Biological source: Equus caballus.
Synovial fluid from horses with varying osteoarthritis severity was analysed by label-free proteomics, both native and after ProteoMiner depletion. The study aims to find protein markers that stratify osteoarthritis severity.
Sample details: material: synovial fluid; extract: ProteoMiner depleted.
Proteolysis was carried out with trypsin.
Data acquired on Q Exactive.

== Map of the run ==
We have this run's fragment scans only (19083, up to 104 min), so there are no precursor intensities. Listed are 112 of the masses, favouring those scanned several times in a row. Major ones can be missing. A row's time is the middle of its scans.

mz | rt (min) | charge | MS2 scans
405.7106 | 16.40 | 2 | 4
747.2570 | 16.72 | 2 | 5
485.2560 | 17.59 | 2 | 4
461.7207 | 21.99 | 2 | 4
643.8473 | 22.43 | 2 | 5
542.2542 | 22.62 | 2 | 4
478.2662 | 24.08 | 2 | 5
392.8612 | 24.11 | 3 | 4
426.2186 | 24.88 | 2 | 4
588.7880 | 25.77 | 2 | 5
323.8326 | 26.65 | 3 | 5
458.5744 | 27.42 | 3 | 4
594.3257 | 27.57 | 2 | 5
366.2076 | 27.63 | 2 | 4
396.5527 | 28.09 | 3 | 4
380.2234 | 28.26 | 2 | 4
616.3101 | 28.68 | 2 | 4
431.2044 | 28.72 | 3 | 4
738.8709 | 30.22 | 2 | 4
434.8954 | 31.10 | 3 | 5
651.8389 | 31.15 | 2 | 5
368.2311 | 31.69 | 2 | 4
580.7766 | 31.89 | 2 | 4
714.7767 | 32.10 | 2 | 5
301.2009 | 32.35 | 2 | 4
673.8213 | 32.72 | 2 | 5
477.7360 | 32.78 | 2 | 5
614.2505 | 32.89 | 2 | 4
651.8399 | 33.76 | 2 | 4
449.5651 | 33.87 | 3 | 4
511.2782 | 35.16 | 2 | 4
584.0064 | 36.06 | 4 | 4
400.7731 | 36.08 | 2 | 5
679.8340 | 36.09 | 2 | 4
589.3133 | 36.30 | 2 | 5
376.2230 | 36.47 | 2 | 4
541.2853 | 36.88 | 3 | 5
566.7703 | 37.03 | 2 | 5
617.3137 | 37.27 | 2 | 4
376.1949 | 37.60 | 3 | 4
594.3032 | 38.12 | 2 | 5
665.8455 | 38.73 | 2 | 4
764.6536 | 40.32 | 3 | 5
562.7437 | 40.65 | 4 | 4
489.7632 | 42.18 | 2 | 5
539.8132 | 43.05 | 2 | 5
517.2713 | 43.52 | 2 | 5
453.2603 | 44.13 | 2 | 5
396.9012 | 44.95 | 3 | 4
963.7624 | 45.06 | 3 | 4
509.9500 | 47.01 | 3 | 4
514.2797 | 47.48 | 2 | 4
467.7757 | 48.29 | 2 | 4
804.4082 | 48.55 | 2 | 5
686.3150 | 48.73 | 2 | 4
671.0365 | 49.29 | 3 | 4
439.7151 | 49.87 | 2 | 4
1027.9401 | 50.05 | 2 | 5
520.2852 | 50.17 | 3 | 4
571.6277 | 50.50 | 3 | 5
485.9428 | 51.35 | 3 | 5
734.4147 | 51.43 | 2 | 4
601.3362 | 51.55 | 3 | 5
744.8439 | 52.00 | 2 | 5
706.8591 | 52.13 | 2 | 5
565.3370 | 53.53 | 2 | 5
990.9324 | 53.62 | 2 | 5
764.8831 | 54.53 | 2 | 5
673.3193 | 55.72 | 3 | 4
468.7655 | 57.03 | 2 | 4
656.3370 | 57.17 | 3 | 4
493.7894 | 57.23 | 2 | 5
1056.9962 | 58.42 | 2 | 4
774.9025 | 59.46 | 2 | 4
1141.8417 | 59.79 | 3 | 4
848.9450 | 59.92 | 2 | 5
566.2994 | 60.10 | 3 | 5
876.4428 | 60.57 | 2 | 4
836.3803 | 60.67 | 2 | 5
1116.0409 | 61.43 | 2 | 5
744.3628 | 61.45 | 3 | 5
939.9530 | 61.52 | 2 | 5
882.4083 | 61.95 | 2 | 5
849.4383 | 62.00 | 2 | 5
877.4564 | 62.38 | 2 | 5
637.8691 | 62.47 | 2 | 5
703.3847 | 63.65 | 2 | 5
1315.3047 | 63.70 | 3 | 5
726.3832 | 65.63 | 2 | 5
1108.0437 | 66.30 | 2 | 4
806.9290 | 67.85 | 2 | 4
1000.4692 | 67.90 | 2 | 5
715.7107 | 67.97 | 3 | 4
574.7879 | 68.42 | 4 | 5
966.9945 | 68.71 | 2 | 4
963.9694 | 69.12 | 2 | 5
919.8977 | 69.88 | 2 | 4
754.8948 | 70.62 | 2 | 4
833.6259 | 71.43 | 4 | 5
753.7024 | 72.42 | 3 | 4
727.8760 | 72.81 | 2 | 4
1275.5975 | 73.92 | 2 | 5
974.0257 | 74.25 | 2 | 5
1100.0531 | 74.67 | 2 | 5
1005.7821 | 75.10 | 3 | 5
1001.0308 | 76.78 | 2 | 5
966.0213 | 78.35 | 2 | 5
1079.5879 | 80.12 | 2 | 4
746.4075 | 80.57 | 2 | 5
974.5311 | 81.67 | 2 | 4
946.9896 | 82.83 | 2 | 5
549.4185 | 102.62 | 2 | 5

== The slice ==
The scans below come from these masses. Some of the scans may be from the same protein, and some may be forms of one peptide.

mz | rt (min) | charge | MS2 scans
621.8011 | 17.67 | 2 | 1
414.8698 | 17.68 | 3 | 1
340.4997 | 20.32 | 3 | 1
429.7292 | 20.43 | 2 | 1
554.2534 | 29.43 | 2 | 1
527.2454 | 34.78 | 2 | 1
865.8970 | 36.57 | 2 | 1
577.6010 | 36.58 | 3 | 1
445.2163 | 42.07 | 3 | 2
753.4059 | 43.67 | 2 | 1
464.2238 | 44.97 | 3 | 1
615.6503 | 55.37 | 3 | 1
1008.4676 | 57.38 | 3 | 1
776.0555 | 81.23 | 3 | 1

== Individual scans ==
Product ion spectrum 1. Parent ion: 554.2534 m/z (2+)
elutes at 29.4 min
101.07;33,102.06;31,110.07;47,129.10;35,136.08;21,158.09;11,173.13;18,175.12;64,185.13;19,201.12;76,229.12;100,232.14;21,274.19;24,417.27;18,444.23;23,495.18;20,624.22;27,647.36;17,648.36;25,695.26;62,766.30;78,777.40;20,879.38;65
Labelled peaks: 175.12 -> y1+; 495.18 -> y3+; 624.22 -> y4+; 695.26 -> y5+; 766.30 -> y6+; 879.38 -> y7+; 229.12 -> b2+; 158.09 -> y1-NH3+; 201.12 -> a2+; 185.13 -> internal-LA; 102.06 -> E immonium
Best match: VELAAEC[Carbamidomethyl]C[Carbamidomethyl]R
Estimated probability: 0.99
Lower-ranked matches: nothing close

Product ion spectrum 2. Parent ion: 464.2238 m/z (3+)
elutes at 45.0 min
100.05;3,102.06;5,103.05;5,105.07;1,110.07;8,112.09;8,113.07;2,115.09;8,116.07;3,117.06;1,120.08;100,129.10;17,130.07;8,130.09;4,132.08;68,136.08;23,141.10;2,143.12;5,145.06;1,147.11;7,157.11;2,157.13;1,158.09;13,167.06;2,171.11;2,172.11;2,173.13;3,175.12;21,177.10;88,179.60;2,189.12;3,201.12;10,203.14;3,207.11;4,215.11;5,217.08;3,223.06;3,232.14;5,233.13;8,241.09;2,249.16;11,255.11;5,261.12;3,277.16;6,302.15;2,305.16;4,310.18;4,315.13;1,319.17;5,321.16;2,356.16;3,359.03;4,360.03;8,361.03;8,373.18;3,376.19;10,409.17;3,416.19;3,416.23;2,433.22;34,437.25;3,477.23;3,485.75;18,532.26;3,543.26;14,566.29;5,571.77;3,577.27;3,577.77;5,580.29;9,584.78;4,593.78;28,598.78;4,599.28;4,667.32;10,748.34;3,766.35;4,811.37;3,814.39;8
Labelled peaks: 175.12 -> y1+; 232.14 -> y2+; 319.17 -> y3+; 376.19 -> y4+; 433.22 -> y5+; 580.29 -> y6+; 667.32 -> y7+; 814.39 -> y8+; 485.75 -> y9++; 543.26 -> y10++; 593.78 -> y11++; 577.27 -> b4+; 811.37 -> b6+; 157.11 -> y1-H2O+; 158.09 -> y1-NH3+; 215.11 -> y2-NH3+; 302.15 -> y3-NH3+; 179.60 -> y4-H2O++; 416.19 -> y5-NH3+; 477.23 -> y9-NH3++; 584.78 -> y11-H2O++; 177.10 -> a1+; 145.06 -> internal-GS; 217.08 -> internal-TD; 373.18 -> internal-TDR; 112.09 -> R-NH3 immonium; 120.08 -> F immonium
Best match: [Carbamidomethyl]-FTDRFSFGGSGR
Estimated probability: 0.75
Lower-ranked matches: anything else - 0.25

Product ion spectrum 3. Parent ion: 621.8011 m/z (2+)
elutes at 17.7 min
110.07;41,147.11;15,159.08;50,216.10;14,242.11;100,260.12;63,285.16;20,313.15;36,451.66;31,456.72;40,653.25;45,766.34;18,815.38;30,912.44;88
Labelled peaks: 147.11 -> y1+; 815.38 -> y7+; 912.44 -> y8+; 456.72 -> y8++; 159.08 -> b2+; 260.12 -> b3+; 242.11 -> b3-H2O+; 313.15 -> b4-H2O+; 653.25 -> internal-PSC[Carbamidomethyl]GNH; 110.07 -> H immonium
Best match: TGTAPSC[Carbamidomethyl]GNHIK
Estimated probability: 0.90
Lower-ranked matches: nothing close

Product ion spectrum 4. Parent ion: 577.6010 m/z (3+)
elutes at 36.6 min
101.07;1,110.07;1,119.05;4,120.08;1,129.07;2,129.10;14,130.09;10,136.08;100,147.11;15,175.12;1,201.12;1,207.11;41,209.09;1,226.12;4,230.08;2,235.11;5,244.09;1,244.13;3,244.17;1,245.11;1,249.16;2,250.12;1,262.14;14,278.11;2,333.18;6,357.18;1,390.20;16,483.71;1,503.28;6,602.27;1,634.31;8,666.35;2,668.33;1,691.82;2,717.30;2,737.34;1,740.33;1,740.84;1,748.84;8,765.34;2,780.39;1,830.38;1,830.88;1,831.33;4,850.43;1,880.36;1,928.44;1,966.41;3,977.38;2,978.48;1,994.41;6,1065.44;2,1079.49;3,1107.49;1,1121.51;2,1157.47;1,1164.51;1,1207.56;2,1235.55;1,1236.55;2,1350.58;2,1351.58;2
Labelled peaks: 147.11 -> y1+; 262.14 -> y2+; 333.18 -> y3+; 390.20 -> y4+; 503.28 -> y5+; 666.35 -> y6+; 780.39 -> y7+; 634.31 -> y11++; 691.82 -> y12++; 748.84 -> y13++; 830.38 -> y14++; 235.11 -> b2+; 880.36 -> b7+; 1065.44 -> b9+; 129.10 -> y1-H2O+; 130.09 -> y1-NH3+; 244.13 -> y2-H2O+; 245.11 -> y2-NH3+; 740.33 -> y13-NH3++; 207.11 -> a2+; 101.07 -> internal-GA-CO; 129.07 -> internal-GA; 230.08 -> internal-ND; 244.09 -> internal-GAD; 250.12 -> internal-YN-CO; 278.11 -> internal-YN; 357.18 -> internal-IGAD; 136.08 -> Y immonium; 740.84 -> y13-NH3++ isotope; 830.88 -> y14++ isotope
Best match: AYNDMREANYIGADK
Estimated probability: 0.99
Lower-ranked matches: nothing close

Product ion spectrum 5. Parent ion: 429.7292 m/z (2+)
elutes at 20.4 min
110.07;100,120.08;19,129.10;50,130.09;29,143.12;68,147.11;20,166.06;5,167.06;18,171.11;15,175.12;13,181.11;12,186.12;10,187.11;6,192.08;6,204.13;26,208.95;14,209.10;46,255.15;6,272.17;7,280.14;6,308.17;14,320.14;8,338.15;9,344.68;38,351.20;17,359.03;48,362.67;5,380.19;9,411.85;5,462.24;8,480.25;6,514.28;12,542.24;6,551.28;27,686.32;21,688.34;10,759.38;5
Labelled peaks: 147.11 -> y1+; 204.13 -> y2+; 351.20 -> y3+; 480.25 -> y4+; 551.28 -> y5+; 688.34 -> y6+; 344.68 -> y6++; 759.38 -> y7+; 380.19 -> y7++; 171.11 -> b2+; 308.17 -> b3+; 129.10 -> y1-H2O+; 130.09 -> y1-NH3+; 186.12 -> y2-H2O+; 187.11 -> y2-NH3+; 462.24 -> y4-H2O+; 143.12 -> a2+; 181.11 -> internal-AH-CO; 209.10 -> internal-AH; 280.14 -> internal-AHA; 320.14 -> internal-HAE-H2O; 338.15 -> internal-HAE; 110.07 -> H immonium; 120.08 -> F immonium
Best match: VAHAEFGK
Estimated probability: 0.99
Lower-ranked matches: nothing close

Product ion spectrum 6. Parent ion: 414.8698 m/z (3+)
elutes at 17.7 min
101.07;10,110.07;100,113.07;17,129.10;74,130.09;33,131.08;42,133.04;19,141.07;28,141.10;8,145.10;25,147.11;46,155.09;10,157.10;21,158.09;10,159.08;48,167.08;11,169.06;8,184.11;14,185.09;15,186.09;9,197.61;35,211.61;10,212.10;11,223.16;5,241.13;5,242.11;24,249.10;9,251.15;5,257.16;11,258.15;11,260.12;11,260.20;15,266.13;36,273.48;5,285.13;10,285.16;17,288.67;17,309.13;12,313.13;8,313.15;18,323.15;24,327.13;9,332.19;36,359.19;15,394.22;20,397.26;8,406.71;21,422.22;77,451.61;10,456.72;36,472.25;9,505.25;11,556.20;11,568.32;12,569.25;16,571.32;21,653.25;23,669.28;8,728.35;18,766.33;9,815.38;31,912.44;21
The same neutral mass as scan 3, at another charge and at about the same time. The peaks in common include that scan's b2+, b3+, y1+, y7+, y8+ and y8++.
Labelled peaks: 147.11 -> y1+; 260.20 -> y2+; 397.26 -> y3+; 568.32 -> y5+; 728.35 -> y6+; 815.38 -> y7+; 912.44 -> y8+; 456.72 -> y8++; 159.08 -> b2+; 260.12 -> b3+; 129.10 -> y1-H2O+; 130.09 -> y1-NH3+; 141.07 -> b2-H2O+; 242.11 -> b3-H2O+; 313.15 -> b4-H2O+; 131.08 -> a2+; 309.13 -> internal-GNH; 422.22 -> internal-GNHI; 653.25 -> internal-PSC[Carbamidomethyl]GNH; 110.07 -> H immonium; 133.04 -> C(cam) immonium
Best match: TGTAPSC[Carbamidomethyl]GNHIK
Estimated probability: 0.99
Lower-ranked matches: nothing close

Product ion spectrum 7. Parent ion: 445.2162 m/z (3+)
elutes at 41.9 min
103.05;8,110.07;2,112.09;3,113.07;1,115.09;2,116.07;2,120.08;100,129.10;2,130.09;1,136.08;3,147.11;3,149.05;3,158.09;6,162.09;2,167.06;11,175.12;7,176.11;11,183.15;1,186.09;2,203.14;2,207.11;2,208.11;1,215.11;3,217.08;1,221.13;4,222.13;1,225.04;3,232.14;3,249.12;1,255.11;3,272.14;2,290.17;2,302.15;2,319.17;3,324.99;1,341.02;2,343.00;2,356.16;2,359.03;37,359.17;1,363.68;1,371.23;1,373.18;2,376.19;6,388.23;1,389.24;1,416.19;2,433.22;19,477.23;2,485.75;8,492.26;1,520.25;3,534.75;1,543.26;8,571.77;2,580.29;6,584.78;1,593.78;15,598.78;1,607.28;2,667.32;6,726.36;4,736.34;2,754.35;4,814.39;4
Labelled peaks: 175.12 -> y1+; 232.14 -> y2+; 319.17 -> y3+; 376.19 -> y4+; 433.22 -> y5+; 580.29 -> y6+; 814.39 -> y8+; 485.75 -> y9++; 543.26 -> y10++; 593.78 -> y11++; 249.12 -> b2+; 520.25 -> b4+; 667.32 -> b5+; 754.35 -> b6+; 158.09 -> y1-NH3+; 215.11 -> y2-NH3+; 302.15 -> y3-NH3+; 359.17 -> y4-NH3+; 416.19 -> y5-NH3+; 208.11 -> y5-H2O++; 477.23 -> y9-NH3++; 534.75 -> y10-NH3++; 584.78 -> y11-H2O++; 736.34 -> b6-H2O+; 221.13 -> a2+; 492.26 -> a4+; 726.36 -> a6+; 217.08 -> internal-TD; 272.14 -> internal-DR; 373.18 -> internal-TDR; 112.09 -> R-NH3 immonium; 120.08 -> F immonium
Best match: FTDRFSFGGSGR
Estimated probability: 0.99
Lower-ranked matches: nothing close

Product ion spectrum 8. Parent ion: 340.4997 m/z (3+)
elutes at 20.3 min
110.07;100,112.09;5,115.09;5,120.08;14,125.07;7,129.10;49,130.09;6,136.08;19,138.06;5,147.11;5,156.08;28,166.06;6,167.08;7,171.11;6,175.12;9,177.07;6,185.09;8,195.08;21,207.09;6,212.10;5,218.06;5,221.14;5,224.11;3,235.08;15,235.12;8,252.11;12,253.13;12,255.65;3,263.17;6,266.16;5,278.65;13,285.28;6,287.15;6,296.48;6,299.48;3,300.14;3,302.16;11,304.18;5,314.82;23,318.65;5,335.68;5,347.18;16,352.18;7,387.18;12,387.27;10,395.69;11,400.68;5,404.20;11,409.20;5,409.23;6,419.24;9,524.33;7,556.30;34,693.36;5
Labelled peaks: 156.08 -> y1+; 253.13 -> y2+; 409.23 -> y3+; 556.30 -> y4+; 278.65 -> y4++; 693.36 -> y5+; 347.18 -> y5++; 404.20 -> y6++; 302.16 -> y7+++; 235.12 -> y2-H2O+; 395.69 -> y6-NH3++; 195.08 -> b2-H2O+; 185.09 -> a2+; 212.10 -> internal-PN; 224.11 -> internal-NH-CO; 252.11 -> internal-NH; 304.18 -> internal-FR; 110.07 -> H immonium; 112.09 -> R-NH3 immonium; 120.08 -> F immonium
Best match: DPNHFRPH
Estimated probability: 0.99
Lower-ranked matches: nothing close

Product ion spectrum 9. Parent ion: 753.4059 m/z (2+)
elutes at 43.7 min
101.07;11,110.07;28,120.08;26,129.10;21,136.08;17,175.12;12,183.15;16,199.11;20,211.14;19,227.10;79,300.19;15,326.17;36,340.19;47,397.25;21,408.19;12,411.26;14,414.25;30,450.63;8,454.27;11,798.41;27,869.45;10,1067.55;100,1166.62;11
Labelled peaks: 175.12 -> y1+; 414.25 -> y4+; 798.41 -> y8+; 869.45 -> y9+; 1067.55 -> y11+; 1166.62 -> y12+; 211.14 -> b2+; 340.19 -> b3+; 183.15 -> a2+; 199.11 -> internal-PT; 227.10 -> internal-PE; 326.17 -> internal-PEV
Best match: IPEVPTAPTADAAPR
Estimated probability: 0.99
Lower-ranked matches: nothing close

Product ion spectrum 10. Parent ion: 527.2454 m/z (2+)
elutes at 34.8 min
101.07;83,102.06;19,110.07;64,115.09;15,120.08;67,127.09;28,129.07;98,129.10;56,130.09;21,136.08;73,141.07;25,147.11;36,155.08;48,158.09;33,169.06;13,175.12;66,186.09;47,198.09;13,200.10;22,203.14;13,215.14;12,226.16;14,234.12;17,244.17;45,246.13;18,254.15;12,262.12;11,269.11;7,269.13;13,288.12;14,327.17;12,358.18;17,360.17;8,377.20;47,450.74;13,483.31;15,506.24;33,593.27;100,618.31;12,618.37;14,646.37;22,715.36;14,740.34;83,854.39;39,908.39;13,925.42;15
Labelled peaks: 175.12 -> y1+; 377.20 -> y3+; 506.24 -> y4+; 593.27 -> y5+; 740.34 -> y6+; 854.39 -> y7+; 925.42 -> y8+; 129.07 -> b2+; 200.10 -> b3+; 158.09 -> y1-NH3+; 360.17 -> y3-NH3+; 908.39 -> y8-NH3+; 101.07 -> a2+; 186.09 -> internal-AN; 234.12 -> internal-NF-CO; 262.12 -> internal-NF; 288.12 -> internal-SEA; 102.06 -> E immonium; 120.08 -> F immonium
Best match: GAANFSEAMR
Estimated probability: 0.99
Lower-ranked matches: nothing close

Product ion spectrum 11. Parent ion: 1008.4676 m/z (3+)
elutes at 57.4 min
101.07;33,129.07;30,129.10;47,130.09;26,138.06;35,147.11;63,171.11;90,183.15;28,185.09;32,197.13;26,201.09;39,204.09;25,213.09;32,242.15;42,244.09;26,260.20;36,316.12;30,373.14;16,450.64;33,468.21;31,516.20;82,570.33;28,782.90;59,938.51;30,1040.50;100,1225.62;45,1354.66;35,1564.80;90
Labelled peaks: 147.11 -> y1+; 260.20 -> y2+; 570.33 -> y4+; 938.51 -> y7+; 1225.62 -> y10+; 1354.66 -> y11+; 1564.80 -> y13+; 782.90 -> y13++; 1040.50 -> y18++; 171.11 -> b2+; 242.15 -> b3+; 129.10 -> y1-H2O+; 130.09 -> y1-NH3+; 468.21 -> b5-H2O+; 129.07 -> internal-GA; 185.09 -> internal-DP-CO; 201.09 -> internal-AE; 213.09 -> internal-DP; 244.09 -> internal-QD; 316.12 -> internal-AED; 373.14 -> internal-GAED; 516.20 -> internal-PDSTD; 101.07 -> Q immonium
Best match: LGAEDAGSQDPDSTDPLESEAPRDYFLK
Estimated probability: 0.90
Lower-ranked matches: nothing close

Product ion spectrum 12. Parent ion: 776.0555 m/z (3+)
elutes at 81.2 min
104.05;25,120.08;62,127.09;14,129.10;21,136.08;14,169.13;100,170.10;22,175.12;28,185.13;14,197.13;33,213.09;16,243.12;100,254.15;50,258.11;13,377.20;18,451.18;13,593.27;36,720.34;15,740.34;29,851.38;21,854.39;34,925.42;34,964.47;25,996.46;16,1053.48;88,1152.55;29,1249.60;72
Compared with scan 10, the neutral mass is about 1272.67 Da heavier. Recurring here: that scan's y1+, y3+, y5+, y6+, y7+ and y8+.
Labelled peaks: 175.12 -> y1+; 377.20 -> y3+; 593.27 -> y5+; 740.34 -> y6+; 854.39 -> y7+; 925.42 -> y8+; 996.46 -> y9+; 1053.48 -> y10+; 1152.55 -> y11+; 1249.60 -> y12+; 185.13 -> b2+; 720.34 -> b6+; 851.38 -> b7+; 964.47 -> b8+; 169.13 -> internal-PV-CO; 197.13 -> internal-PV; 254.15 -> internal-PVG; 258.11 -> internal-QE; 104.05 -> M immonium; 120.08 -> F immonium
Best match: LAMQEFMILPVGAANFSEAMR
Estimated probability: 0.99
Lower-ranked matches: nothing close

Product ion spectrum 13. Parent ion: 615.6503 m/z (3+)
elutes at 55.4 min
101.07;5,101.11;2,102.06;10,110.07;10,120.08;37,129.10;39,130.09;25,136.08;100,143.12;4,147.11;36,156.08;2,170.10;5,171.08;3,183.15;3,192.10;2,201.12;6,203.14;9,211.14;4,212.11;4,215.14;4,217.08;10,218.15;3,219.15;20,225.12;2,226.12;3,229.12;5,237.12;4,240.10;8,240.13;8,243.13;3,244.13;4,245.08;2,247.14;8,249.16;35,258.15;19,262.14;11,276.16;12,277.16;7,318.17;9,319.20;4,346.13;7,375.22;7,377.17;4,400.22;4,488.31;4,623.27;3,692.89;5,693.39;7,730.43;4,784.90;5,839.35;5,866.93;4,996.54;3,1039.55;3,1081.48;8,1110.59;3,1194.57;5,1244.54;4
Labelled peaks: 147.11 -> y1+; 276.16 -> y2+; 375.22 -> y3+; 488.31 -> y4+; 730.43 -> y6+; 996.54 -> y8+; 1110.59 -> y9+; 784.90 -> y13++; 277.16 -> b2+; 129.10 -> y1-H2O+; 130.09 -> y1-NH3+; 258.15 -> y2-H2O+; 249.16 -> a2+; 201.12 -> internal-VE-CO; 215.14 -> internal-EL-CO; 217.08 -> internal-TD; 225.12 -> internal-EL-H2O; 229.12 -> internal-VE; 243.13 -> internal-EL; 245.08 -> internal-DE; 346.13 -> internal-TDE; 101.11 -> K immonium; 102.06 -> E immonium; 110.07 -> H immonium; 136.08 -> Y immonium
Best match: IYTDELNHEIELVEK
Estimated probability: 0.99
Lower-ranked matches: nothing close

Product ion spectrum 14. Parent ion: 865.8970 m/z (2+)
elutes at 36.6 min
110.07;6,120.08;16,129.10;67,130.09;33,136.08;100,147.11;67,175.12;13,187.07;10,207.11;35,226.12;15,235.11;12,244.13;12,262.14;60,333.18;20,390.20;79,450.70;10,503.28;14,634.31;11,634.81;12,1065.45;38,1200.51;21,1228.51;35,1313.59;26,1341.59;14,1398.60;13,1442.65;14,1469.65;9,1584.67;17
Same neutral mass as scan 4, at another charge and at about the same time. Shared peaks include scan 4's b2+, b9+, y1+, y2+, y3+, y4+, y5+ and y11++.
Labelled peaks: 147.11 -> y1+; 262.14 -> y2+; 333.18 -> y3+; 390.20 -> y4+; 503.28 -> y5+; 634.31 -> y11++; 235.11 -> b2+; 1065.45 -> b9+; 1228.51 -> b10+; 1341.59 -> b11+; 1398.60 -> b12+; 1469.65 -> b13+; 1584.67 -> b14+; 129.10 -> y1-H2O+; 130.09 -> y1-NH3+; 244.13 -> y2-H2O+; 207.11 -> a2+; 1200.51 -> a10+; 1313.59 -> a11+; 187.07 -> internal-AD; 136.08 -> Y immonium; 634.81 -> y11++ isotope
Best match: AYNDMREANYIGADK
Estimated probability: 0.99
Lower-ranked matches: nothing close

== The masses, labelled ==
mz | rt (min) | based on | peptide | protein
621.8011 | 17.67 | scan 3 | TGTAPSC[Carbamidomethyl]GNHIK | CORO7
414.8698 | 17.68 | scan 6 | TGTAPSC[Carbamidomethyl]GNHIK | CORO7
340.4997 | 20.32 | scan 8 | DPNHFRPH | SAA1
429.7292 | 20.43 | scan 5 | VAHAEFGK | DHDH
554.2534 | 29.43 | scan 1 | VELAAEC[Carbamidomethyl]C[Carbamidomethyl]R | ARHGEF1
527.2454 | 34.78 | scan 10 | GAANFSEAMR | ENO1
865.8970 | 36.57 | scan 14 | AYNDMREANYIGADK | SAA1
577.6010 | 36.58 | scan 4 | AYNDMREANYIGADK | SAA1
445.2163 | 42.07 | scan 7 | FTDRFSFGGSGR | SAA1
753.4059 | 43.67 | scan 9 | IPEVPTAPTADAAPR | SEPTIN9
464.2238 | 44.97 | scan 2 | [Carbamidomethyl]-FTDRFSFGGSGR (uncertain) | SAA1, if the peptide is right
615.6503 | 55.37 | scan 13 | IYTDELNHEIELVEK | AIG1-type G domain-containing protein (A0A3Q2GW83)
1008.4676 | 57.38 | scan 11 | LGAEDAGSQDPDSTDPLESEAPRDYFLK | TRIM47
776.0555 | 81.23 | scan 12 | LAMQEFMILPVGAANFSEAMR | ENO1

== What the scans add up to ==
- Scans 4, 7, 8 and 14: 3 peptides of Serum amyloid A protein (SAA1, P19857). These scans cover residues 18-32, 66-77 and 97-104 of its 110 residues. Scan 2 may belong here too.
- Scans 10 and 12: 2 peptides of phosphopyruvate hydratase (ENO1, A0A3Q2IEM4). These scans cover residues 286-306 of its 557 residues.